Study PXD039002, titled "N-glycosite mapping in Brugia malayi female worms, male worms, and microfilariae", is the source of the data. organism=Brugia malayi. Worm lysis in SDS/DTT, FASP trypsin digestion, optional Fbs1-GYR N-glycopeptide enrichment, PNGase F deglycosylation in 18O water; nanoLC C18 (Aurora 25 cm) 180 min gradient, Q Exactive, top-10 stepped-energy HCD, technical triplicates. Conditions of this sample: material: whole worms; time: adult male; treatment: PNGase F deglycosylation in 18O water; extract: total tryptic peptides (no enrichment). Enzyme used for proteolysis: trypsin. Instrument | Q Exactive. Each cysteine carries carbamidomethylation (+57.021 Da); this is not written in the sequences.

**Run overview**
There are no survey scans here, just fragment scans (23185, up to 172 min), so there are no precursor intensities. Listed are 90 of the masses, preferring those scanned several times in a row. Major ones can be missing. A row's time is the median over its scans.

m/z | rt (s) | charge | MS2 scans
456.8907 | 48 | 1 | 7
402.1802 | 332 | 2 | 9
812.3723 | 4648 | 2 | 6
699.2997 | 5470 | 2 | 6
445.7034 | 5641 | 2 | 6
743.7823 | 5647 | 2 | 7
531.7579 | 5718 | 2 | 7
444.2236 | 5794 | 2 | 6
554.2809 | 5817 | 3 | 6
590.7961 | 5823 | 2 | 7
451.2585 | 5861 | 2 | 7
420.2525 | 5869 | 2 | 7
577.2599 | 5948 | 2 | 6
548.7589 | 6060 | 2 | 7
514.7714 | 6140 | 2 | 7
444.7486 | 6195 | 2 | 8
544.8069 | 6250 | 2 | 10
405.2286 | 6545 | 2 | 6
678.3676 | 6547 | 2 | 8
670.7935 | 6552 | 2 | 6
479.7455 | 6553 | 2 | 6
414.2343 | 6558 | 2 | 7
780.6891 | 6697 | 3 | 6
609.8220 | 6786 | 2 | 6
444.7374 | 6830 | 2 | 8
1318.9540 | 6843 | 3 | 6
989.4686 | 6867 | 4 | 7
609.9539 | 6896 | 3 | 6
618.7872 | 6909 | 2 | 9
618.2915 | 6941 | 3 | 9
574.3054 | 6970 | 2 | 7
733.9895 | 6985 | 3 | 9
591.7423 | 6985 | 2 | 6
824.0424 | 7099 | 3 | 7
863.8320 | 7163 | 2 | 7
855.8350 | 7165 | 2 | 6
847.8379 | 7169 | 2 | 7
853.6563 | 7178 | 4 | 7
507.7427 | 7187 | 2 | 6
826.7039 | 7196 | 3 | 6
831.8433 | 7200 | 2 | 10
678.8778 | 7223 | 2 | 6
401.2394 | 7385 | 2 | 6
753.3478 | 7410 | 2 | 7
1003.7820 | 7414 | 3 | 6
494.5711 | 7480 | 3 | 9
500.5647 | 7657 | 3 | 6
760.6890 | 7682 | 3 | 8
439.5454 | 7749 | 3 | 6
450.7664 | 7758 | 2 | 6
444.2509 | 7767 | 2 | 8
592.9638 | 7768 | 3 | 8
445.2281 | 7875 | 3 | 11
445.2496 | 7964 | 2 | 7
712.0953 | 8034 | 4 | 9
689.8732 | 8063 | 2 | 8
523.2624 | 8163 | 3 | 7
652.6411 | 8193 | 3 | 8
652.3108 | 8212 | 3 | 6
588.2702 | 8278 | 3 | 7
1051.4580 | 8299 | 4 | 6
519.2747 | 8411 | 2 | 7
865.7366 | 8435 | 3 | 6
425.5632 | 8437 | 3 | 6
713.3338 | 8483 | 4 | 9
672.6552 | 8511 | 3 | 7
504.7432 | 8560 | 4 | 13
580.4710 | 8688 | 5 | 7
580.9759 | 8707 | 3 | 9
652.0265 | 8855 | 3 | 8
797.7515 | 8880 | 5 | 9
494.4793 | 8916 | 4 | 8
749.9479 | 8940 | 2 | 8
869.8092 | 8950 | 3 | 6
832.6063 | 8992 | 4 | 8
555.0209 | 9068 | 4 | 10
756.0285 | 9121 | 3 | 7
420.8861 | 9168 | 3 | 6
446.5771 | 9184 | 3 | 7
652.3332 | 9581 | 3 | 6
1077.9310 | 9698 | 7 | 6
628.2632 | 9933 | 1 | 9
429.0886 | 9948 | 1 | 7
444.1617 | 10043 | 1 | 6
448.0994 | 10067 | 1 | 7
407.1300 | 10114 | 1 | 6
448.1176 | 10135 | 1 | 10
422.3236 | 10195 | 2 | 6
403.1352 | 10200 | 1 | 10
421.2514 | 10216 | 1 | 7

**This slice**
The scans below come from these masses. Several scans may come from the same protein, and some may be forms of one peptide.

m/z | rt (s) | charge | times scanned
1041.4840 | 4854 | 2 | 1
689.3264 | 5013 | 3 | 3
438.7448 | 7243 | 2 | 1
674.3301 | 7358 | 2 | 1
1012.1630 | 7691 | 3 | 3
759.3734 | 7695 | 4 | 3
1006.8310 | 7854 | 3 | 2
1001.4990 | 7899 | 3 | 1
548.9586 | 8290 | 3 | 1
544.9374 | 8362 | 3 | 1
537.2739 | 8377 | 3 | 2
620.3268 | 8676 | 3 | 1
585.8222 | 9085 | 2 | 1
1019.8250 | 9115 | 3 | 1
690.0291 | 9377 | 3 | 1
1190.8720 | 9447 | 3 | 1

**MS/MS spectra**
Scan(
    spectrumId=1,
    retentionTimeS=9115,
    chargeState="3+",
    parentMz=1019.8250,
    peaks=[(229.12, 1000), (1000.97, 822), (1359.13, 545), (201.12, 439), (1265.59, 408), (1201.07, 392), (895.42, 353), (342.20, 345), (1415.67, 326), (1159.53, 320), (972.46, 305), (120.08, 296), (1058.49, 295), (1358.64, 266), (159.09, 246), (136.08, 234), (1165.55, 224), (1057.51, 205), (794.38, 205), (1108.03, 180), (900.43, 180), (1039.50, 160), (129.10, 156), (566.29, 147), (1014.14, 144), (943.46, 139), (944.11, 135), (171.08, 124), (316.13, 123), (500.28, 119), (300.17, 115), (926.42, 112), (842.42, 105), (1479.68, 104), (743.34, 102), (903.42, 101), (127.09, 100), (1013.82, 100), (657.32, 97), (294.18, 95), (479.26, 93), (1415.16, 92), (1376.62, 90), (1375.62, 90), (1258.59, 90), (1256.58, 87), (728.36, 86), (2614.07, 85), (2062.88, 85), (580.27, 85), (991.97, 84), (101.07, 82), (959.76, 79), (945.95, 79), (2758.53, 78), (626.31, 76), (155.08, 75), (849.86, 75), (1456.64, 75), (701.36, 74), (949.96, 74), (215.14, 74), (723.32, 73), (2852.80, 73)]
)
Fragment annotation:
| m/z | ion |
|---|---|
| 294.18 | y2 |
| 479.26 | y4 |
| 566.29 | y5 |
| 794.38 | y7 |
| 895.42 | y8 |
| 1058.49 | y9 |
| 1159.53 | y10 |
| 580.27 | y10^2+ |
| 1258.59 | y11 |
| 229.12 | b2 |
| 342.20 | b3 |
| 657.32 | b5 |
| 728.36 | b6 |
| 1057.51 | b9 |
| 129.10 | y1-18 |
| 926.42 | b8-18 |
| 1039.50 | b9-18 |
| 201.12 | a2 |
| 127.09 | int. GP-28 |
| 155.08 | int. GP |
| 215.14 | int. TI |
| 300.17 | int. LW |
| 316.13 | int. WE |
| 101.07 | Imm-Q |
| 120.08 | Imm-F |
| 136.08 | Imm-Y |
| 159.09 | Imm-W |
Best match: VELWEADTIGPDDKLN(+0.98)VTYTNNSGQFK as its M+2 isotope - 0.90
From: Bm9052 (Bm9052, A0A4E9F1K3)

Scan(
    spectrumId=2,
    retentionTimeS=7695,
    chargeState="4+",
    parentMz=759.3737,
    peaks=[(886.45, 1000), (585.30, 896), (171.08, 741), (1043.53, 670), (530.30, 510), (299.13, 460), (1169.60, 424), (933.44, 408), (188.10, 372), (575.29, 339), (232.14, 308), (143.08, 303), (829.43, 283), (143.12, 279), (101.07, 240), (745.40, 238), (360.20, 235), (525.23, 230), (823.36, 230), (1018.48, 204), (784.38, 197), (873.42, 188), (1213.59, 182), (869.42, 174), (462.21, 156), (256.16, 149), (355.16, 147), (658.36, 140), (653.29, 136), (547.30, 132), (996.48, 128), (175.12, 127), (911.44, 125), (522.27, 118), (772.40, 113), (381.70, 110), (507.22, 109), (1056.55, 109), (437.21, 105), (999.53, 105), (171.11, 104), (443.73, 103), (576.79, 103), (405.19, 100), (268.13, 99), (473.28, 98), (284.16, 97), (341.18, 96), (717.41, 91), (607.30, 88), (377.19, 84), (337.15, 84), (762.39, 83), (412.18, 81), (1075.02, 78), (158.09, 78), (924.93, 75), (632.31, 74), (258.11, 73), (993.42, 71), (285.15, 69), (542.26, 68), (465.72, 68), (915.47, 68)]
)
Fragment annotation:
| m/z | ion |
|---|---|
| 175.12 | y1 |
| 232.14 | y2 |
| 360.20 | y3 |
| 473.28 | y4 |
| 530.30 | y5 |
| 658.36 | y6 |
| 772.40 | y7 |
| 829.43 | y8 |
| 886.45 | y9 |
| 443.73 | y9^2+ |
| 999.53 | y10 |
| 1056.55 | y11 |
| 1169.60 | y12 |
| 585.30 | y12^2+ |
| 911.44 | y19^2+ |
| 996.48 | y21^2+ |
| 171.11 | b2 |
| 284.16 | b3 |
| 341.18 | b4 |
| 575.29 | b6 |
| 632.31 | b7 |
| 745.40 | b8 |
| 915.47 | b10 |
| 1043.53 | b11 |
| 522.27 | b11^2+ |
| 1213.59 | b13 |
| 607.30 | b13^2+ |
| 784.38 | b17^2+ |
| 869.42 | b19^2+ |
| 933.44 | b20^2+ |
| 1018.48 | b22^2+ |
| 1075.02 | b23^2+ |
| 158.09 | y1-17 |
| 576.79 | y12-17^2+ |
| 924.93 | b20-17^2+ |
| 143.12 | a2 |
| 256.16 | a3 |
| 547.30 | a6 |
| 717.41 | a8 |
| 143.08 | int. P(+15.99)G-28 |
| 171.08 | int. P(+15.99)G |
| 258.11 | int. P(+15.99)GS |
| 268.13 | int. P(+15.99)GP |
| 285.15 | int. GLGG |
| 299.13 | int. P(+15.99)GQ |
| 355.16 | int. PP(+15.99)GS |
| 405.19 | int. P(+15.99)GPH |
| 412.18 | int. P(+15.99)GQP(+15.99) |
| 462.21 | int. P(+15.99)GPHG |
| 525.23 | int. P(+15.99)GPP(+15.99)GS |
| 101.07 | Imm-Q |
Best match: GLP(+15.99)GPHGLP(+15.99)GQP(+15.99)GPP(+15.99)GSP(+15.99)GQP(+15.99)GLGGNQGLQGR - 0.70; else anything else - 0.30
From: Bm8043 (Bm8043, A0A0K0JUL3), if the peptide is right

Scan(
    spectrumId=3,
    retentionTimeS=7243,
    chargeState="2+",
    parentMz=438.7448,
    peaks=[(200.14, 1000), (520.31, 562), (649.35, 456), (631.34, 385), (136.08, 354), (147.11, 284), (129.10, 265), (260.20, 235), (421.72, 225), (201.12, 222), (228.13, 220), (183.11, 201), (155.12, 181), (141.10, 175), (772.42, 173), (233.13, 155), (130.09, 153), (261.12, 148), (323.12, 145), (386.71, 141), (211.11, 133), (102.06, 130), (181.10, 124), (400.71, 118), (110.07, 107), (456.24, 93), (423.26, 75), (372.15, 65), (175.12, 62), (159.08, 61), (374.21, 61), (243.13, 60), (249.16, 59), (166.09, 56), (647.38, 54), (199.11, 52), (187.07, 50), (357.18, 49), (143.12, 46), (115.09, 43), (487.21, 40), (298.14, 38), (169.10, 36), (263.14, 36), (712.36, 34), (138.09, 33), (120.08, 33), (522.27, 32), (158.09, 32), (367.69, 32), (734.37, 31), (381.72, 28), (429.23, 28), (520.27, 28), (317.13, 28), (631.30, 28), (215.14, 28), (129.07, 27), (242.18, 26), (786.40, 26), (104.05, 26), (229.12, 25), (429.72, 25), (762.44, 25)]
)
Fragment annotation:
| m/z | ion |
|---|---|
| 147.11 | y1 |
| 260.20 | y2 |
| 423.26 | y3 |
| 520.31 | y4 |
| 649.35 | y5 |
| 762.44 | y6 |
| 381.72 | y6^2+ |
| 228.13 | b2 |
| 357.18 | b3 |
| 129.10 | y1-18 |
| 130.09 | y1-17 |
| 242.18 | y2-18 |
| 631.34 | y5-18 |
| 211.11 | b2-17 |
| 200.14 | a2 |
| 215.14 | int. IE-28 |
| 233.13 | int. PY-28 |
| 243.13 | int. IE |
| 261.12 | int. PY |
| 374.21 | int. PYL |
| 102.06 | Imm-E |
| 136.08 | Imm-Y |
Best match: NIEPYLK - 0.99
From: Bm9052 (Bm9052, A0A4E9F1K3)

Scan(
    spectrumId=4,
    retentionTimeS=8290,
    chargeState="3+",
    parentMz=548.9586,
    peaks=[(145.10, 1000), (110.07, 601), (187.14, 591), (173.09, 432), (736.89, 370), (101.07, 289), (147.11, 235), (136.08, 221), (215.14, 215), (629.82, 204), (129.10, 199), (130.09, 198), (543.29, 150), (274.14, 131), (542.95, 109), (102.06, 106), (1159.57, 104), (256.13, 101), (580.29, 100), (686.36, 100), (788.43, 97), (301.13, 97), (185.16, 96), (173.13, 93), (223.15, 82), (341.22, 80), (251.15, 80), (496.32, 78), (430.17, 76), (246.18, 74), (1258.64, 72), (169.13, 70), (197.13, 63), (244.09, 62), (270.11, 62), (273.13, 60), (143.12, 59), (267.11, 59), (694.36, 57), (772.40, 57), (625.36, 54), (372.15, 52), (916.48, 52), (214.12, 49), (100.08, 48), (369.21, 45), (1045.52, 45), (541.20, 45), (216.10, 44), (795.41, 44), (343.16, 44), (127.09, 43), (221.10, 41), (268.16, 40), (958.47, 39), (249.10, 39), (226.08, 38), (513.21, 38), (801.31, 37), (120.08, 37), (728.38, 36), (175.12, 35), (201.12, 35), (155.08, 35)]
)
Fragment annotation:
| m/z | ion |
|---|---|
| 147.11 | y1 |
| 246.18 | y2 |
| 496.32 | y4 |
| 625.36 | y5 |
| 788.43 | y6 |
| 916.48 | y7 |
| 1045.52 | y8 |
| 1159.57 | y9 |
| 580.29 | y9^2+ |
| 1258.64 | y10 |
| 629.82 | y10^2+ |
| 686.36 | y11^2+ |
| 736.89 | y12^2+ |
| 772.40 | y13^2+ |
| 173.09 | b2 |
| 274.14 | b3 |
| 129.10 | y1-18 |
| 130.09 | y1-17 |
| 728.38 | y12-17^2+ |
| 155.08 | b2-18 |
| 256.13 | b3-18 |
| 369.21 | b4-18 |
| 145.10 | a2 |
| 542.95 | parent-18^3+ |
| 187.14 | int. TI-28 |
| 197.13 | int. TI-18 |
| 214.12 | int. VN |
| 215.14 | int. TI |
| 216.10 | int. NE-28 |
| 223.15 | int. HI-28 |
| 226.08 | int. NE-18 |
| 244.09 | int. NE |
| 249.10 | int. EH-18 |
| 251.15 | int. HI |
| 267.11 | int. EH |
| 343.16 | int. VNE |
| 372.15 | int. NEQ |
| 430.17 | int. YEH |
| 101.07 | Imm-Q |
| 102.06 | Imm-E |
| 110.07 | Imm-H |
| 136.08 | Imm-Y |
| 543.29 | parent-18^3+ isotope |
Best match: TATIVNEQYEHIVK - 0.99
From: PH domain containing protein (A0A8L7T890)

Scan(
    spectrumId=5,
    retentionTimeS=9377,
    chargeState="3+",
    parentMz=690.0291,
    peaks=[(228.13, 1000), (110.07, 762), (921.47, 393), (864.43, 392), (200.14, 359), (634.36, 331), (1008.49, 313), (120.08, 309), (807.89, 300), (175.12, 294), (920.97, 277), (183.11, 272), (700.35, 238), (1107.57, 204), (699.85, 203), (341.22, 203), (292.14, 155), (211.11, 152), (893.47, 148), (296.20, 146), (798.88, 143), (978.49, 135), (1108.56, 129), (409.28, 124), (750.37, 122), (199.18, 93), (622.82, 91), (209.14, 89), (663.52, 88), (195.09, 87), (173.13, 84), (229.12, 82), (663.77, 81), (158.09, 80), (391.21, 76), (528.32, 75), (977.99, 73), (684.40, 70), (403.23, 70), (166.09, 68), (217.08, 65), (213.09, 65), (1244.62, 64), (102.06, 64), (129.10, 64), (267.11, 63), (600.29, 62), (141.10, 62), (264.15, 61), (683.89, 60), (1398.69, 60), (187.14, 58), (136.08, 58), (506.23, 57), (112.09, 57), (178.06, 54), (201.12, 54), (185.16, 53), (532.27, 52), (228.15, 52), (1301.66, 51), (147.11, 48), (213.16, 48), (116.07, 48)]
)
Fragment annotation:
| m/z | ion |
|---|---|
| 175.12 | y1 |
| 403.23 | y3 |
| 532.27 | y4 |
| 893.47 | y7 |
| 1008.49 | y8 |
| 1107.57 | y9 |
| 1244.62 | y10 |
| 622.82 | y10^2+ |
| 1301.66 | y11 |
| 1398.69 | y12 |
| 699.85 | y12^2+ |
| 750.37 | y13^2+ |
| 807.89 | y14^2+ |
| 864.43 | y15^2+ |
| 920.97 | y16^2+ |
| 977.99 | y17^2+ |
| 228.13 | b2 |
| 341.22 | b3 |
| 158.09 | y1-17 |
| 798.88 | y14-18^2+ |
| 211.11 | b2-17 |
| 200.14 | a2 |
| 195.09 | int. GH |
| 201.12 | int. ID-28 |
| 217.08 | int. DT |
| 229.12 | int. ID |
| 292.14 | int. PGH |
| 391.21 | int. PGHV |
| 506.23 | int. PGHVD |
| 102.06 | Imm-E |
| 110.07 | Imm-H |
| 112.09 | Imm-R-17 |
| 120.08 | Imm-F |
| 700.35 | y12^2+ isotope |
| 921.47 | y16^2+ isotope |
| 978.49 | y17^2+ isotope |
Best match: INLIDTPGHVDFTLEVER - 0.50; else INIIDTPGHVDFTIEVER - 0.50
From: Bm7329, isoform h (Bm7329, A0A0J9XZI0)

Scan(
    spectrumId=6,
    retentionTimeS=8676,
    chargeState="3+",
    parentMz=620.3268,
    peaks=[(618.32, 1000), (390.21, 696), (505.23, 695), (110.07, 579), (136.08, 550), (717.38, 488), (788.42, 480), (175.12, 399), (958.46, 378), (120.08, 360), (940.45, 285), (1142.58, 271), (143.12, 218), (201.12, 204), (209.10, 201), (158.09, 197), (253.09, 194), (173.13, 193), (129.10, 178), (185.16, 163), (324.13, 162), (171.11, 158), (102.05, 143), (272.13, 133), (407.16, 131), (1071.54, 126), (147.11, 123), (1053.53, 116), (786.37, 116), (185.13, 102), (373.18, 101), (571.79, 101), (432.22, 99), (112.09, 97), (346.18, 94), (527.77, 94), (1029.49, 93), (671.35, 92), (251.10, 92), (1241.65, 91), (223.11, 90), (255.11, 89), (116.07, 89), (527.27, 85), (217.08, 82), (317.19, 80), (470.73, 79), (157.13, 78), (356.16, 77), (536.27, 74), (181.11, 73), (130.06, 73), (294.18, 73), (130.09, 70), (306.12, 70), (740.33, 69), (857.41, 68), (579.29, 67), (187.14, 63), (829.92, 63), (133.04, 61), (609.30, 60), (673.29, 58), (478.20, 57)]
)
Fragment annotation:
| m/z | ion |
|---|---|
| 175.12 | y1 |
| 390.21 | y3 |
| 505.23 | y4 |
| 618.32 | y5 |
| 717.38 | y6 |
| 788.42 | y7 |
| 829.92 | y15^2+ |
| 201.12 | b2 |
| 671.35 | b6 |
| 786.37 | b7 |
| 857.41 | b8 |
| 958.46 | b9 |
| 1071.54 | b10 |
| 536.27 | b10^2+ |
| 1142.58 | b11 |
| 571.79 | b11^2+ |
| 1241.65 | b12 |
| 158.09 | y1-17 |
| 272.13 | y2-17 |
| 373.18 | y3-17 |
| 346.18 | b3-18 |
| 940.45 | b9-18 |
| 470.73 | b9-18^2+ |
| 1053.53 | b10-18 |
| 527.27 | b10-18^2+ |
| 173.13 | a2 |
| 143.12 | int. VA-28 |
| 157.13 | int. IA-28 |
| 171.11 | int. VA |
| 181.11 | int. AH-28 |
| 185.13 | int. IA |
| 209.10 | int. AH |
| 217.08 | int. DT |
| 223.11 | int. SY-28 |
| 251.10 | int. SY |
| 253.09 | int. HD |
| 324.13 | int. AHD |
| 110.07 | Imm-H |
| 112.09 | Imm-R-17 |
| 136.08 | Imm-Y |
| 527.77 | b10-18^2+ isotope |
Best match: LSYVAHDATIAVIDTNR - 0.99
From: Actin-related protein 2/3 complex subunit (Bma-arx-3, A0A1P6BM25)

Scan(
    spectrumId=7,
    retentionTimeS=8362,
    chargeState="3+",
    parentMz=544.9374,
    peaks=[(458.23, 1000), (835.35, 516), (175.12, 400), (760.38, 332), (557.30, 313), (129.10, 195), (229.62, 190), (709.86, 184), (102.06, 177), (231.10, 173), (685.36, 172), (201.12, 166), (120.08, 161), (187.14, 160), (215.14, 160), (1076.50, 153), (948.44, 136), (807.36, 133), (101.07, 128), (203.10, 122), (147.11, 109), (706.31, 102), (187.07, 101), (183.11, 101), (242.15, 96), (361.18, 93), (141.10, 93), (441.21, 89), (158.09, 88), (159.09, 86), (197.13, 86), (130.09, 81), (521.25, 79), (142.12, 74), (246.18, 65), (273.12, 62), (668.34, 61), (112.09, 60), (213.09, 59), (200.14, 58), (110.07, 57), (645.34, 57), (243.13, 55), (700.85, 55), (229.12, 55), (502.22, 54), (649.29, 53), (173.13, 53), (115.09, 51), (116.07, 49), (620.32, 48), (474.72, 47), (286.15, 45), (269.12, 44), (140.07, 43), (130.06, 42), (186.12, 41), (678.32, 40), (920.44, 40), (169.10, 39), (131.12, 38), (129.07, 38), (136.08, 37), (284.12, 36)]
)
Fragment annotation:
| m/z | ion |
|---|---|
| 175.12 | y1 |
| 361.18 | y3 |
| 458.23 | y4 |
| 229.62 | y4^2+ |
| 557.30 | y5 |
| 685.36 | y6 |
| 286.15 | b2 |
| 502.22 | b4 |
| 649.29 | b5 |
| 706.31 | b6 |
| 835.35 | b7 |
| 948.44 | b8 |
| 474.72 | b8^2+ |
| 1076.50 | b9 |
| 158.09 | y1-17 |
| 273.12 | y2-17 |
| 441.21 | y4-17 |
| 668.34 | y6-17 |
| 269.12 | b2-17 |
| 102.06 | a1 |
| 678.32 | a6 |
| 807.36 | a7 |
| 920.44 | a8 |
| 141.10 | int. PA-28 |
| 169.10 | int. PA |
| 187.07 | int. GE |
| 197.13 | int. VP |
| 215.14 | int. EL-28 |
| 242.15 | int. LQ |
| 243.13 | int. EL |
| 284.12 | int. PAD |
| 101.07 | Imm-Q |
| 112.09 | Imm-R-17 |
| 120.08 | Imm-F |
Best match: ERDTFGELQVPADR - 0.99
From: fumarate hydratase (Bma-fum-1, A0A4E9FCM9)

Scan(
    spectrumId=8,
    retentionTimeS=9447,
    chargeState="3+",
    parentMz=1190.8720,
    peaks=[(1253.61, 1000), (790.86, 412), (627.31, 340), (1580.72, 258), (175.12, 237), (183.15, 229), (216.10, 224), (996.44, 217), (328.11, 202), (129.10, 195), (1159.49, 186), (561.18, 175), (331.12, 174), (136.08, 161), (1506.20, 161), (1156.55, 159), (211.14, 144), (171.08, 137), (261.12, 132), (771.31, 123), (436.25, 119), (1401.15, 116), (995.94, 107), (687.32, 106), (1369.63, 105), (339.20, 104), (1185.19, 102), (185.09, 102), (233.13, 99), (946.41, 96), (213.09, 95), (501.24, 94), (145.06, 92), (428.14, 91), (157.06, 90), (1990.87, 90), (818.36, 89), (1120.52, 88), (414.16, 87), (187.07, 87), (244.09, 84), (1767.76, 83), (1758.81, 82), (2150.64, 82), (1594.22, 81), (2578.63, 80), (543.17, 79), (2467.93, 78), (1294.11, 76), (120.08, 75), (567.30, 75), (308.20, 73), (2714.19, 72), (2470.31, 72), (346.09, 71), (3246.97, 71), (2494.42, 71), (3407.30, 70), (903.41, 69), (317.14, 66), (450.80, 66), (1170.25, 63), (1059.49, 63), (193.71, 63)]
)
Fragment annotation:
| m/z | ion |
|---|---|
| 175.12 | y1 |
| 501.24 | y3 |
| 687.32 | y4 |
| 818.36 | y5 |
| 946.41 | y6 |
| 1156.55 | y8 |
| 1253.61 | y9 |
| 627.31 | y9^2+ |
| 1580.72 | y12 |
| 790.86 | y12^2+ |
| 145.06 | b2 |
| 216.10 | b3 |
| 331.12 | b4 |
| 561.18 | b6 |
| 771.31 | b8 |
| 1990.87 | b19 |
| 995.94 | b19^2+ |
| 1159.49 | b22^2+ |
| 428.14 | b5-18 |
| 543.17 | b6-18 |
| 1185.19 | parent-17^3+ |
| 183.15 | int. PI-28 |
| 185.09 | int. DP-28 |
| 187.07 | int. AD |
| 211.14 | int. PI |
| 213.09 | int. DP |
| 233.13 | int. PY-28 |
| 244.09 | int. GAD |
| 261.12 | int. PY |
| 308.20 | int. PPL |
| 317.14 | int. TNT |
| 328.11 | int. DDP |
| 339.20 | int. PLQ |
| 346.09 | int. DDD |
| 436.25 | int. PPLQ |
| 567.30 | int. PPLQM |
| 136.08 | Imm-Y |
| 996.44 | b19^2+ isotope |
Best match: SGADDDPITNTTDKPYLGEPDDPPLQMWYYR - 0.90
From: Bm4093 (Bm1_04880, A0A0H5S3W7)

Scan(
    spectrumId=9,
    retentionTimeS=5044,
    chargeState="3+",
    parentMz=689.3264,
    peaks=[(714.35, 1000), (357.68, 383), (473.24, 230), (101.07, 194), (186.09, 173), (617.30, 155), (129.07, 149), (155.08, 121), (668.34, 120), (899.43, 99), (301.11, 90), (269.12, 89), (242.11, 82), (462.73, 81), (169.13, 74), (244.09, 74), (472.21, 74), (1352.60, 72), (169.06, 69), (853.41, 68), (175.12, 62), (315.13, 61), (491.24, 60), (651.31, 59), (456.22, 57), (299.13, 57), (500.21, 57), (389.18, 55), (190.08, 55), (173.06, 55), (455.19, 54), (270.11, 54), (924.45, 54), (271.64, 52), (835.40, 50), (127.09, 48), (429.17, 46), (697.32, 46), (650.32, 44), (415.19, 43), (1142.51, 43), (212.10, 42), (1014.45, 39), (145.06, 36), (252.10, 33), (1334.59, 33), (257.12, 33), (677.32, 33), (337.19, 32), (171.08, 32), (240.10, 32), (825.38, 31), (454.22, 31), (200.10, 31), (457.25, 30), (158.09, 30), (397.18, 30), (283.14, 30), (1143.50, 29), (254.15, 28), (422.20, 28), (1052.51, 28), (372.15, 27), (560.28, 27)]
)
Fragment annotation:
| m/z | ion |
|---|---|
| 175.12 | y1 |
| 473.24 | y4 |
| 560.28 | y5 |
| 617.30 | y6 |
| 714.35 | y7 |
| 357.68 | y7^2+ |
| 899.43 | y9 |
| 1014.45 | y10 |
| 1142.51 | y12 |
| 186.09 | b2 |
| 415.19 | b4 |
| 472.21 | b5 |
| 668.34 | b7 |
| 853.41 | b9 |
| 924.45 | b10 |
| 1052.51 | b12 |
| 1352.60 | b15 |
| 456.22 | y4-17 |
| 271.64 | y5-18^2+ |
| 697.32 | y7-17 |
| 825.38 | y8-17 |
| 169.06 | b2-17 |
| 269.12 | b3-18 |
| 270.11 | b3-17 |
| 397.18 | b4-18 |
| 455.19 | b5-17 |
| 650.32 | b7-18 |
| 651.31 | b7-17 |
| 835.40 | b9-18 |
| 1334.59 | b15-18 |
| 101.07 | a1 |
| 158.09 | a2 |
| 127.09 | int. GP-28 |
| 129.07 | int. AG |
| 145.06 | int. GS |
| 155.08 | int. GP |
| 171.08 | int. P(+15.99)G |
| 173.06 | int. DG |
| 200.10 | int. QA |
| 242.11 | int. PGS |
| 244.09 | int. GAD |
| 254.15 | int. GPV |
| 257.12 | int. GQA |
| 283.14 | int. QGP |
| 299.13 | int. P(+15.99)GQ |
| 301.11 | int. DGQ |
| 315.13 | int. AGAD |
| 372.15 | int. ADGQ |
Best match: QGTQGPVGQAGADGQPGSP(+15.99)GQR - 0.70; else anything else - 0.30
From: Bm8043 (Bm8043, A0A0K0JUL3), if the peptide is right

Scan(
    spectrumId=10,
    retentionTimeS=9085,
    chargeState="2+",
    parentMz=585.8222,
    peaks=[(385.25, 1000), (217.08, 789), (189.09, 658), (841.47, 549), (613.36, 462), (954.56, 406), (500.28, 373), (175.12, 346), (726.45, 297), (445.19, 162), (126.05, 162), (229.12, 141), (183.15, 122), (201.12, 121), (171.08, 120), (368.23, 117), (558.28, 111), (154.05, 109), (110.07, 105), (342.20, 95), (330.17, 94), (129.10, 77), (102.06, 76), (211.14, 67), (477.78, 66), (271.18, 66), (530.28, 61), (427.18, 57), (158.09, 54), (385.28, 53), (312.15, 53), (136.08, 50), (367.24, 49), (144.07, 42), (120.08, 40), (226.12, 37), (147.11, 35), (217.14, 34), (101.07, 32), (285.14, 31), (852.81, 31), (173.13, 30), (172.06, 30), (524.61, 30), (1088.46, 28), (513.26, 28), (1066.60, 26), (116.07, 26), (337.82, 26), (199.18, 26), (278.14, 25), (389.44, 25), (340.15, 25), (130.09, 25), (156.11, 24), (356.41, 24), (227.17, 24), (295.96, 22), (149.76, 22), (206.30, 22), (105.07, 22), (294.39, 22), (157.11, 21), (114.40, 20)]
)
Fragment annotation:
| m/z | ion |
|---|---|
| 175.12 | y1 |
| 385.25 | y3 |
| 500.28 | y4 |
| 613.36 | y5 |
| 726.45 | y6 |
| 841.47 | y7 |
| 954.56 | y8 |
| 477.78 | y8^2+ |
| 217.08 | b2 |
| 330.17 | b3 |
| 445.19 | b4 |
| 558.28 | b5 |
| 157.11 | y1-18 |
| 158.09 | y1-17 |
| 271.18 | y2-17 |
| 367.24 | y3-18 |
| 368.23 | y3-17 |
| 312.15 | b3-18 |
| 427.18 | b4-18 |
| 189.09 | a2 |
| 530.28 | a5 |
| 183.15 | int. PL-28 |
| 199.18 | int. LL-28 |
| 201.12 | int. LD-28 |
| 211.14 | int. PL |
| 227.17 | int. LL |
| 229.12 | int. LD |
| 342.20 | int. LDL |
| 102.06 | Imm-E |
Best match: SELDLLDPLR - 0.99
From: PH domain containing protein (A0A8L7T890)

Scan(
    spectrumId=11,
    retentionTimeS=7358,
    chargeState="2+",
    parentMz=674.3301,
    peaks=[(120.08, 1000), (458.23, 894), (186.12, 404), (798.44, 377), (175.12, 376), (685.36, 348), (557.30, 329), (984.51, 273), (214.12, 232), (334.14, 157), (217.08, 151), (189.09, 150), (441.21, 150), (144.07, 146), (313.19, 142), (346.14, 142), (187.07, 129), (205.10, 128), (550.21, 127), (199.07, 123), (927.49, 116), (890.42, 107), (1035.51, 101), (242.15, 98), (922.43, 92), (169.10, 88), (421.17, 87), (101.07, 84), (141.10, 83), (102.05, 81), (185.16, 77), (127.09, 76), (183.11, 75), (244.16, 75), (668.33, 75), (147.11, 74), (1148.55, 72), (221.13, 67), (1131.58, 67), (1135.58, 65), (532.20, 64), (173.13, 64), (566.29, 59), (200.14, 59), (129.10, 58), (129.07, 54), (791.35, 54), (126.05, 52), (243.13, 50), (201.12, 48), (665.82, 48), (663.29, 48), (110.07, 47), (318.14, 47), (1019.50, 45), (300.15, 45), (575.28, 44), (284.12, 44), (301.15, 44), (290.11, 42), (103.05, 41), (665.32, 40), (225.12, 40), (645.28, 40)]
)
Relative to scan 7, this peptide measures about 285.14 Da lighter. The peaks in common include scan 7's y1, y4, y5 and y6. Moved by the same mass: that scan's b4 to 217.08 (b2 here), b6 to 421.17 (b4 here), b7 to 550.21 (b5 here), b8 to 663.29 (b6 here), b9 to 791.35 (b7 here).
Fragment annotation:
| m/z | ion |
|---|---|
| 175.12 | y1 |
| 458.23 | y4 |
| 557.30 | y5 |
| 685.36 | y6 |
| 798.44 | y7 |
| 927.49 | y8 |
| 984.51 | y9 |
| 1131.58 | y10 |
| 566.29 | y10^2+ |
| 217.08 | b2 |
| 421.17 | b4 |
| 550.21 | b5 |
| 663.29 | b6 |
| 791.35 | b7 |
| 890.42 | b8 |
| 441.21 | y4-17 |
| 668.33 | y6-17 |
| 199.07 | b2-18 |
| 346.14 | b3-18 |
| 532.20 | b5-18 |
| 645.28 | b6-18 |
| 189.09 | a2 |
| 665.32 | parent-18^2+ |
| 141.10 | int. PA-28 |
| 169.10 | int. PA |
| 187.07 | int. GE |
| 205.10 | int. FG |
| 225.12 | int. EL-18 |
| 242.15 | int. LQ |
| 243.13 | int. EL |
| 284.12 | int. PAD |
| 300.15 | int. GEL |
| 334.14 | int. FGE |
| 101.07 | Imm-Q |
| 102.05 | Imm-E |
| 120.08 | Imm-F |
| 665.82 | parent-18^2+ isotope |
Best match: DTFGELQVPADR - 0.99
From: fumarate hydratase (Bma-fum-1, A0A4E9FCM9)

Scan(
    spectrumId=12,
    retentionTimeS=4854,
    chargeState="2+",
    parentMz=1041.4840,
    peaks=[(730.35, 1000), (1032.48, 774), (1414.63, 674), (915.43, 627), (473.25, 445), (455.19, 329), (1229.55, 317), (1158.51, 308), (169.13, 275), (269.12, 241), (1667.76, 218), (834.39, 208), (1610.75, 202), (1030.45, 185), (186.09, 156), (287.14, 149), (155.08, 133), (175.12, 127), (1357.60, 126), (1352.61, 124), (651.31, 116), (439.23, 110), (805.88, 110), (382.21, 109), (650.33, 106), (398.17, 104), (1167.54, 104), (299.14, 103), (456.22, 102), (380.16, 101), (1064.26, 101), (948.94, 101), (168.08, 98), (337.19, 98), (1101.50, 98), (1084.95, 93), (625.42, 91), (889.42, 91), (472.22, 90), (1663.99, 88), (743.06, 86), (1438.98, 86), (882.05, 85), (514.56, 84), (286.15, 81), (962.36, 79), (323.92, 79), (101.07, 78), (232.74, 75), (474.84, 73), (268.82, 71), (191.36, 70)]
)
Fragment annotation:
| m/z | ion |
|---|---|
| 175.12 | y1 |
| 473.25 | y4 |
| 730.35 | y7 |
| 915.43 | y9 |
| 1030.45 | y10 |
| 1101.50 | y11 |
| 1158.51 | y12 |
| 1229.55 | y13 |
| 1357.60 | y14 |
| 1414.63 | y15 |
| 1610.75 | y17 |
| 805.88 | y17^2+ |
| 1667.76 | y18 |
| 834.39 | y18^2+ |
| 948.94 | y20^2+ |
| 186.09 | b2 |
| 287.14 | b3 |
| 472.22 | b5 |
| 1167.54 | b13 |
| 1352.61 | b15 |
| 286.15 | y2-17 |
| 456.22 | y4-17 |
| 889.42 | y19-18^2+ |
| 168.08 | b2-18 |
| 269.12 | b3-18 |
| 398.17 | b4-17 |
| 455.19 | b5-17 |
| 650.33 | b7-18 |
| 651.31 | b7-17 |
| 101.07 | a1 |
| 1032.48 | parent-18^2+ |
| 155.08 | int. GP |
| 299.14 | int. GQP(+15.99) |
| 382.21 | int. QGPV |
Best match: QGTQGPVGQAGADGQP(+15.99)GSP(+15.99)GQR - 0.70; else anything else - 0.30
From: Bm8043 (Bm8043, A0A0K0JUL3), if the peptide is right

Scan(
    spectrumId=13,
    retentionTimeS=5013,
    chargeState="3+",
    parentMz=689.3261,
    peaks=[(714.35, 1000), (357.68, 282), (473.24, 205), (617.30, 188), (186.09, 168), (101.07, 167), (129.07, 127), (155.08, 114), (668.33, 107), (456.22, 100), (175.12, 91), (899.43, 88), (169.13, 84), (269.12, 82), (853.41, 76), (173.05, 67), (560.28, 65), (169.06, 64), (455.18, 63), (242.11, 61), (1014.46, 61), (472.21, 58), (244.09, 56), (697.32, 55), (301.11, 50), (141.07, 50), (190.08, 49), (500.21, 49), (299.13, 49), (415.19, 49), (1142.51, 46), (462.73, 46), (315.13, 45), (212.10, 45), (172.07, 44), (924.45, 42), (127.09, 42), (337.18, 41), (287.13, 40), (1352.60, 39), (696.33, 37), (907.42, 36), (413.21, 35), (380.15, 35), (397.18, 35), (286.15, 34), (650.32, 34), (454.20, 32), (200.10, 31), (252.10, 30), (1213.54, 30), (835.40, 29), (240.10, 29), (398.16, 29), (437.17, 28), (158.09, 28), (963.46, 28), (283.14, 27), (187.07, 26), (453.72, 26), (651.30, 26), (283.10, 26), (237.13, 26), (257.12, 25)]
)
Fragment annotation:
| m/z | ion |
|---|---|
| 175.12 | y1 |
| 473.24 | y4 |
| 237.13 | y4^2+ |
| 560.28 | y5 |
| 617.30 | y6 |
| 714.35 | y7 |
| 357.68 | y7^2+ |
| 899.43 | y9 |
| 1014.46 | y10 |
| 1142.51 | y12 |
| 1213.54 | y13 |
| 186.09 | b2 |
| 287.13 | b3 |
| 415.19 | b4 |
| 472.21 | b5 |
| 668.33 | b7 |
| 853.41 | b9 |
| 924.45 | b10 |
| 1352.60 | b15 |
| 286.15 | y2-17 |
| 456.22 | y4-17 |
| 696.33 | y7-18 |
| 697.32 | y7-17 |
| 169.06 | b2-17 |
| 269.12 | b3-18 |
| 397.18 | b4-18 |
| 398.16 | b4-17 |
| 454.20 | b5-18 |
| 455.18 | b5-17 |
| 650.32 | b7-18 |
| 651.30 | b7-17 |
| 835.40 | b9-18 |
| 907.42 | b10-17 |
| 963.46 | b11-18 |
| 101.07 | a1 |
| 158.09 | a2 |
| 127.09 | int. GP-28 |
| 129.07 | int. AG |
| 155.08 | int. GP |
| 173.05 | int. DG |
| 187.07 | int. AD |
| 200.10 | int. QA |
| 242.11 | int. PGS |
| 244.09 | int. GAD |
| 257.12 | int. GQA |
| 283.14 | int. QGP |
| 299.13 | int. P(+15.99)GQ |
| 301.11 | int. DGQ |
| 315.13 | int. AGAD |
Best match: QGTQGPVGQAGADGQPGSP(+15.99)GQR - 0.75; else anything else - 0.25
From: Bm8043 (Bm8043, A0A0K0JUL3), if the peptide is right

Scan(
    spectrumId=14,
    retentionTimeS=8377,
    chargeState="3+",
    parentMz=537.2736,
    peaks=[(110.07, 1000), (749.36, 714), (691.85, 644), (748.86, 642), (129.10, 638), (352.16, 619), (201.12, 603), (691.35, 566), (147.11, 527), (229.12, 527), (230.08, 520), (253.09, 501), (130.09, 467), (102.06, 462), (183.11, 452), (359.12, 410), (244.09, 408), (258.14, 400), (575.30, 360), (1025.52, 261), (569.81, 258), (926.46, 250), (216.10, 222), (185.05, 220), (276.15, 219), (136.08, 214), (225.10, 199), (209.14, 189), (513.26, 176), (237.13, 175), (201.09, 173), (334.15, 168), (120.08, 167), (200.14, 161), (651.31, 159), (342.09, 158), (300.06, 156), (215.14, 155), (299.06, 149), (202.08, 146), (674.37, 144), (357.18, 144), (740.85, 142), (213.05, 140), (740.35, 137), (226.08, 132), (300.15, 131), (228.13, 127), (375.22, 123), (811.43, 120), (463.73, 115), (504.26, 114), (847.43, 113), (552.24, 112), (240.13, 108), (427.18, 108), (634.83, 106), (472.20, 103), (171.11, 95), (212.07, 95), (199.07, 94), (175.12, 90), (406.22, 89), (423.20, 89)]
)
Fragment annotation:
| m/z | ion |
|---|---|
| 147.11 | y1 |
| 276.15 | y2 |
| 375.22 | y3 |
| 504.26 | y4 |
| 575.30 | y5 |
| 674.37 | y6 |
| 811.43 | y7 |
| 406.22 | y7^2+ |
| 926.46 | y8 |
| 463.73 | y8^2+ |
| 1025.52 | y9 |
| 513.26 | y9^2+ |
| 569.81 | y10^2+ |
| 691.35 | y12^2+ |
| 748.86 | y13^2+ |
| 229.12 | b2 |
| 472.20 | b4 |
| 129.10 | y1-18 |
| 130.09 | y1-17 |
| 258.14 | y2-18 |
| 740.35 | y13-17^2+ |
| 201.12 | a2 |
| 171.11 | int. VA |
| 201.09 | int. AE |
| 202.08 | int. DN-28 |
| 209.14 | int. HV-28 |
| 216.10 | int. NE-28 |
| 225.10 | int. DH-28 |
| 226.08 | int. NE-18 |
| 230.08 | int. DN |
| 237.13 | int. HV |
| 244.09 | int. NE |
| 253.09 | int. DH |
| 300.15 | int. VAE |
| 352.16 | int. VDH |
| 357.18 | int. NEI |
| 359.12 | int. DNE |
| 423.20 | int. DHVA |
| 102.06 | Imm-E |
| 110.07 | Imm-H |
| 691.85 | y12^2+ isotope |
| 740.85 | y13-17^2+ isotope |
| 749.36 | y13^2+ isotope |
Best match: LDNEIVDHVAEVEK - 0.99
From: PH domain containing protein (A0A8L7T890)

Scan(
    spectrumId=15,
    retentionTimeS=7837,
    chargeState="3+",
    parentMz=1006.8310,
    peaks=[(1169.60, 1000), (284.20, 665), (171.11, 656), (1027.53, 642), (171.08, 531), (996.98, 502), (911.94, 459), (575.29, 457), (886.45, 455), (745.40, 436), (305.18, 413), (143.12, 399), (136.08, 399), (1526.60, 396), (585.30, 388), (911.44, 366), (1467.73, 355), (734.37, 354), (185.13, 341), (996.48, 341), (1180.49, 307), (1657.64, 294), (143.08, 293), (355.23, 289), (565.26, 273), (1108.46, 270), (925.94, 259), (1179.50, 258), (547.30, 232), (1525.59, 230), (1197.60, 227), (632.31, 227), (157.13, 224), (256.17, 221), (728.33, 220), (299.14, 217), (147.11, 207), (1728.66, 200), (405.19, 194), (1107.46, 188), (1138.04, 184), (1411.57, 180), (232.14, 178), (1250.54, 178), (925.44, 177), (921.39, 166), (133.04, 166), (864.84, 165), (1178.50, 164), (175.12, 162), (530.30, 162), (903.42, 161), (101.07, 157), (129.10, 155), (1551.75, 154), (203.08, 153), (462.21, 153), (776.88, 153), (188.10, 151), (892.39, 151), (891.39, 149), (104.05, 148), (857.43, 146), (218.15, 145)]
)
Fragment annotation:
| m/z | ion |
|---|---|
| 175.12 | y1 |
| 232.14 | y2 |
| 530.30 | y5 |
| 886.45 | y9 |
| 1169.60 | y12 |
| 585.30 | y12^2+ |
| 1467.73 | y15 |
| 734.37 | y15^2+ |
| 911.44 | y19^2+ |
| 996.48 | y21^2+ |
| 171.11 | b2 |
| 575.29 | b6 |
| 632.31 | b7 |
| 745.40 | b8 |
| 1027.53 | b11 |
| 1197.60 | b13 |
| 1551.75 | b17 |
| 925.44 | b20^2+ |
| 143.12 | a2 |
| 256.17 | a3 |
| 547.30 | a6 |
| 143.08 | int. P(+15.99)G-28 |
| 171.08 | int. P(+15.99)G |
| 299.14 | int. GQP(+15.99) |
| 405.19 | int. P(+15.99)GPH |
| 462.21 | int. P(+15.99)GPHG |
| 101.07 | Imm-Q |
| 911.94 | y19^2+ isotope |
| 925.94 | b20^2+ isotope |
| 996.98 | y21^2+ isotope |
Best match: GLP(+15.99)GPHGLPGQP(+15.99)GPP(+15.99)GSP(+15.99)GQP(+15.99)GLGGNQGLQGR - 0.35; else anything else - 0.65
From: Bm8043 (Bm8043, A0A0K0JUL3), if the peptide is right

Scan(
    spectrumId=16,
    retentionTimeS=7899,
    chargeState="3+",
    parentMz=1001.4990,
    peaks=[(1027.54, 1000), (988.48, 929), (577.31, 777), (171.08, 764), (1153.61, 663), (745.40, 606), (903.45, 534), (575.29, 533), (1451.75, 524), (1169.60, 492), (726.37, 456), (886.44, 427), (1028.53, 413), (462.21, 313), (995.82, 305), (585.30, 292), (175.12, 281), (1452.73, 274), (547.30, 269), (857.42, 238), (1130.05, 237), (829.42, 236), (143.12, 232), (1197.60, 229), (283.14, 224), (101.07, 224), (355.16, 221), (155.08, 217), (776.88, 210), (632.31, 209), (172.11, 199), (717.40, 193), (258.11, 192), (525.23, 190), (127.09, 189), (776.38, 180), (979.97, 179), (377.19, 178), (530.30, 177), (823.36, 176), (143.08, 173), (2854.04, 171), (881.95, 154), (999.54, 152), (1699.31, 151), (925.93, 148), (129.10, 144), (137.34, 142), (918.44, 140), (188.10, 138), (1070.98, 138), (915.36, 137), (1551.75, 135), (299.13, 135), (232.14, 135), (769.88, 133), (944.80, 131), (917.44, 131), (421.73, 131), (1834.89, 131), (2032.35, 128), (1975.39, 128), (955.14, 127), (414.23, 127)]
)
Fragment annotation:
| m/z | ion |
|---|---|
| 175.12 | y1 |
| 232.14 | y2 |
| 530.30 | y5 |
| 829.42 | y8 |
| 886.44 | y9 |
| 999.54 | y10 |
| 1169.60 | y12 |
| 585.30 | y12^2+ |
| 1451.75 | y15 |
| 726.37 | y15^2+ |
| 769.88 | y16^2+ |
| 903.45 | y19^2+ |
| 988.48 | y21^2+ |
| 944.80 | y30^3+ |
| 575.29 | b6 |
| 632.31 | b7 |
| 745.40 | b8 |
| 421.73 | b9^2+ |
| 1027.54 | b11 |
| 1197.60 | b13 |
| 1551.75 | b17 |
| 776.38 | b17^2+ |
| 917.44 | b20^2+ |
| 979.97 | y21-17^2+ |
| 143.12 | a2 |
| 547.30 | a6 |
| 717.40 | a8 |
| 995.82 | parent-17^3+ |
| 127.09 | int. GP-28 |
| 143.08 | int. P(+15.99)G-28 |
| 155.08 | int. GP |
| 171.08 | int. P(+15.99)G |
| 258.11 | int. P(+15.99)GS |
| 283.14 | int. PGQ |
| 299.13 | int. GQP(+15.99) |
| 355.16 | int. PP(+15.99)GS |
| 462.21 | int. P(+15.99)GPHG |
| 525.23 | int. P(+15.99)GPP(+15.99)GS |
| 101.07 | Imm-Q |
| 776.88 | b17^2+ isotope |
Best match: GLP(+15.99)GPHGLPGQP(+15.99)GPP(+15.99)GSPGQP(+15.99)GLGGNQGLQGR - 0.30; else anything else - 0.70
From: Bm8043 (Bm8043, A0A0K0JUL3), if the peptide is right

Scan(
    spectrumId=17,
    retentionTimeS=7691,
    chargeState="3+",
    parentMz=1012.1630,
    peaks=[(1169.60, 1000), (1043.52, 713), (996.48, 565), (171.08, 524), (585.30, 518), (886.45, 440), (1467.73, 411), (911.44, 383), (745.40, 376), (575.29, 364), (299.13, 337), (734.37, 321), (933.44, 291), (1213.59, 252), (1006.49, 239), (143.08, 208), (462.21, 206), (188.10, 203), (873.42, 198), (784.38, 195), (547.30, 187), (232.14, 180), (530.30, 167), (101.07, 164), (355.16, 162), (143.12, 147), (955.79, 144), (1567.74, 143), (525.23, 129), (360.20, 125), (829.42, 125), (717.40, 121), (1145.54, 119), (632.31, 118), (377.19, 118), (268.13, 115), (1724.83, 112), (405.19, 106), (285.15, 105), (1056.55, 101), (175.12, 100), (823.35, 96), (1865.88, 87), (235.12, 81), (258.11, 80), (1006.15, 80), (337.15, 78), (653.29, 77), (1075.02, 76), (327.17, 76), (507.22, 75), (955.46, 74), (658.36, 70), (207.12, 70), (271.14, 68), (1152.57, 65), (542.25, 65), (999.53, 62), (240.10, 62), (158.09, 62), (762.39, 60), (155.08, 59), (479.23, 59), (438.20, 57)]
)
Fragment annotation:
| m/z | ion |
|---|---|
| 175.12 | y1 |
| 232.14 | y2 |
| 360.20 | y3 |
| 530.30 | y5 |
| 658.36 | y6 |
| 829.42 | y8 |
| 886.45 | y9 |
| 999.53 | y10 |
| 1056.55 | y11 |
| 1169.60 | y12 |
| 585.30 | y12^2+ |
| 1467.73 | y15 |
| 734.37 | y15^2+ |
| 1724.83 | y18 |
| 911.44 | y19^2+ |
| 996.48 | y21^2+ |
| 1145.54 | y24^2+ |
| 955.46 | y30^3+ |
| 575.29 | b6 |
| 632.31 | b7 |
| 745.40 | b8 |
| 1043.52 | b11 |
| 1213.59 | b13 |
| 1567.74 | b17 |
| 784.38 | b17^2+ |
| 1865.88 | b20 |
| 933.44 | b20^2+ |
| 1075.02 | b23^2+ |
| 158.09 | y1-17 |
| 1152.57 | y12-17 |
| 143.12 | a2 |
| 547.30 | a6 |
| 717.40 | a8 |
| 1006.15 | parent-18^3+ |
| 1006.49 | parent-17^3+ |
| 143.08 | int. P(+15.99)G-28 |
| 155.08 | int. GP |
| 171.08 | int. P(+15.99)G |
| 207.12 | int. PH-28 |
| 235.12 | int. PH |
| 240.10 | int. P(+15.99)GS-18 |
| 258.11 | int. P(+15.99)GS |
| 268.13 | int. P(+15.99)GP |
| 285.15 | int. GLGG |
| 299.13 | int. P(+15.99)GQ |
| 355.16 | int. PP(+15.99)GS |
| 405.19 | int. P(+15.99)GPH |
| 438.20 | int. P(+15.99)GPP(+15.99)G |
| 462.21 | int. P(+15.99)GPHG |
| 525.23 | int. P(+15.99)GPP(+15.99)GS |
| 101.07 | Imm-Q |
| 955.79 | y30^3+ isotope |
Best match: GLP(+15.99)GPHGLP(+15.99)GQP(+15.99)GPP(+15.99)GSP(+15.99)GQP(+15.99)GLGGNQGLQGR - 0.65; else anything else - 0.35
From: Bm8043 (Bm8043, A0A0K0JUL3), if the peptide is right

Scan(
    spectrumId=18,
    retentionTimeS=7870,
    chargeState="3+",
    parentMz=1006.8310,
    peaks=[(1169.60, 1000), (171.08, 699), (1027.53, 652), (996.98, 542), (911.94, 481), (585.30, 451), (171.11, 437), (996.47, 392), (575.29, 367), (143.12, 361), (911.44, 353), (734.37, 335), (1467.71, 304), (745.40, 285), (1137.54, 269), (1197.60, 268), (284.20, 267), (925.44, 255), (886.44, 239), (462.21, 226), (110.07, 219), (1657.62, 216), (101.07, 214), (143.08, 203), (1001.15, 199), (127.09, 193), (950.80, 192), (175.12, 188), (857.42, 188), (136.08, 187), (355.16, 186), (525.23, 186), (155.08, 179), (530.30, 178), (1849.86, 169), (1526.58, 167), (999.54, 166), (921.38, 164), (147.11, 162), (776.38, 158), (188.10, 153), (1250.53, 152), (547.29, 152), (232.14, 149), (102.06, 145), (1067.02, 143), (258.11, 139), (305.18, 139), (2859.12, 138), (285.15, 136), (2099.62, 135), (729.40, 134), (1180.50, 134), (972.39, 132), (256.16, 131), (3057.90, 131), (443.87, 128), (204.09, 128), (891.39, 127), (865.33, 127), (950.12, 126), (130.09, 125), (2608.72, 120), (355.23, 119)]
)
Fragment annotation:
| m/z | ion |
|---|---|
| 175.12 | y1 |
| 232.14 | y2 |
| 530.30 | y5 |
| 886.44 | y9 |
| 999.54 | y10 |
| 1169.60 | y12 |
| 585.30 | y12^2+ |
| 1467.71 | y15 |
| 734.37 | y15^2+ |
| 911.44 | y19^2+ |
| 996.47 | y21^2+ |
| 1137.54 | y24^2+ |
| 950.12 | y30^3+ |
| 171.11 | b2 |
| 575.29 | b6 |
| 745.40 | b8 |
| 1027.53 | b11 |
| 1197.60 | b13 |
| 776.38 | b17^2+ |
| 1849.86 | b20 |
| 925.44 | b20^2+ |
| 1067.02 | b23^2+ |
| 143.12 | a2 |
| 256.16 | a3 |
| 547.29 | a6 |
| 1001.15 | parent-17^3+ |
| 127.09 | int. GP-28 |
| 143.08 | int. P(+15.99)G-28 |
| 155.08 | int. GP |
| 171.08 | int. P(+15.99)G |
| 258.11 | int. P(+15.99)GS |
| 285.15 | int. GLGG |
| 355.16 | int. PP(+15.99)GS |
| 462.21 | int. P(+15.99)GPHG |
| 525.23 | int. P(+15.99)GPP(+15.99)GS |
| 101.07 | Imm-Q |
| 110.07 | Imm-H |
| 911.94 | y19^2+ isotope |
| 996.98 | y21^2+ isotope |
Best match: GLP(+15.99)GPHGLPGQP(+15.99)GPP(+15.99)GSP(+15.99)GQP(+15.99)GLGGNQGLQGR - 0.35; else anything else - 0.65
From: Bm8043 (Bm8043, A0A0K0JUL3), if the peptide is right

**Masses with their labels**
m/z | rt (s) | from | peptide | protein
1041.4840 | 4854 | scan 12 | QGTQGPVGQAGADGQP(+15.99)GSP(+15.99)GQR (uncertain) | Bm8043 (A0A0K0JUL3), if the peptide is right
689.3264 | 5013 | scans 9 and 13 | QGTQGPVGQAGADGQPGSP(+15.99)GQR (uncertain) | Bm8043 (A0A0K0JUL3), if the peptide is right
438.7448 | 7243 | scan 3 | NIEPYLK | Bm9052 (A0A4E9F1K3)
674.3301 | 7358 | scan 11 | DTFGELQVPADR | Bma-fum-1
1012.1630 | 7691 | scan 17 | GLP(+15.99)GPHGLP(+15.99)GQP(+15.99)GPP(+15.99)GSP(+15.99)GQP(+15.99)GLGGNQGLQGR (uncertain) | Bm8043 (A0A0K0JUL3), if the peptide is right
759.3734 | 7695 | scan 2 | GLP(+15.99)GPHGLP(+15.99)GQP(+15.99)GPP(+15.99)GSP(+15.99)GQP(+15.99)GLGGNQGLQGR (uncertain) | Bm8043 (A0A0K0JUL3), if the peptide is right
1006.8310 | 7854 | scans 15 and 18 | GLP(+15.99)GPHGLPGQP(+15.99)GPP(+15.99)GSP(+15.99)GQP(+15.99)GLGGNQGLQGR (only a guess) | Bm8043 (A0A0K0JUL3), if the peptide is right
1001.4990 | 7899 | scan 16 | GLP(+15.99)GPHGLPGQP(+15.99)GPP(+15.99)GSPGQP(+15.99)GLGGNQGLQGR (only a guess) | Bm8043 (A0A0K0JUL3), if the peptide is right
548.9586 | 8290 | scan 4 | TATIVNEQYEHIVK | PH domain containing protein (A0A8L7T890)
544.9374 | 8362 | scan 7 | ERDTFGELQVPADR | Bma-fum-1
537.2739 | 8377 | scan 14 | LDNEIVDHVAEVEK | PH domain containing protein (A0A8L7T890)
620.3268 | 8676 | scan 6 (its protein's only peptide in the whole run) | LSYVAHDATIAVIDTNR | Bma-arx-3 (rests on one peptide)
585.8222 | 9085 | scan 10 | SELDLLDPLR | PH domain containing protein (A0A8L7T890)
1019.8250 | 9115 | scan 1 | VELWEADTIGPDDKLN(+0.98)VTYTNNSGQFK as its M+2 isotope | Bm9052 (A0A4E9F1K3)
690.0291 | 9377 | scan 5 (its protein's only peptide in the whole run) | INLIDTPGHVDFTLEVER (I or L uncertain) | Bm7329, isoform h (A0A0J9XZI0) (rests on one peptide)
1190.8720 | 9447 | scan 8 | SGADDDPITNTTDKPYLGEPDDPPLQMWYYR | Bm4093 (A0A0H5S3W7)

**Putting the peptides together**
- Scans 1 and 3: 2 peptides of Bm9052 (Bm9052, A0A4E9F1K3). These scans cover residues 44-70 and 80-86 of its 136 residues.
- Scans 4, 10 and 14: 3 peptides of PH domain containing protein (A0A8L7T890). These scans cover residues 163-172, 626-639 and 881-894 of its 1407 residues.
- Scans 7 and 11: 2 peptides of fumarate hydratase (Bma-fum-1, A0A4E9FCM9). These scans cover residues 47-60 of its 504 residues.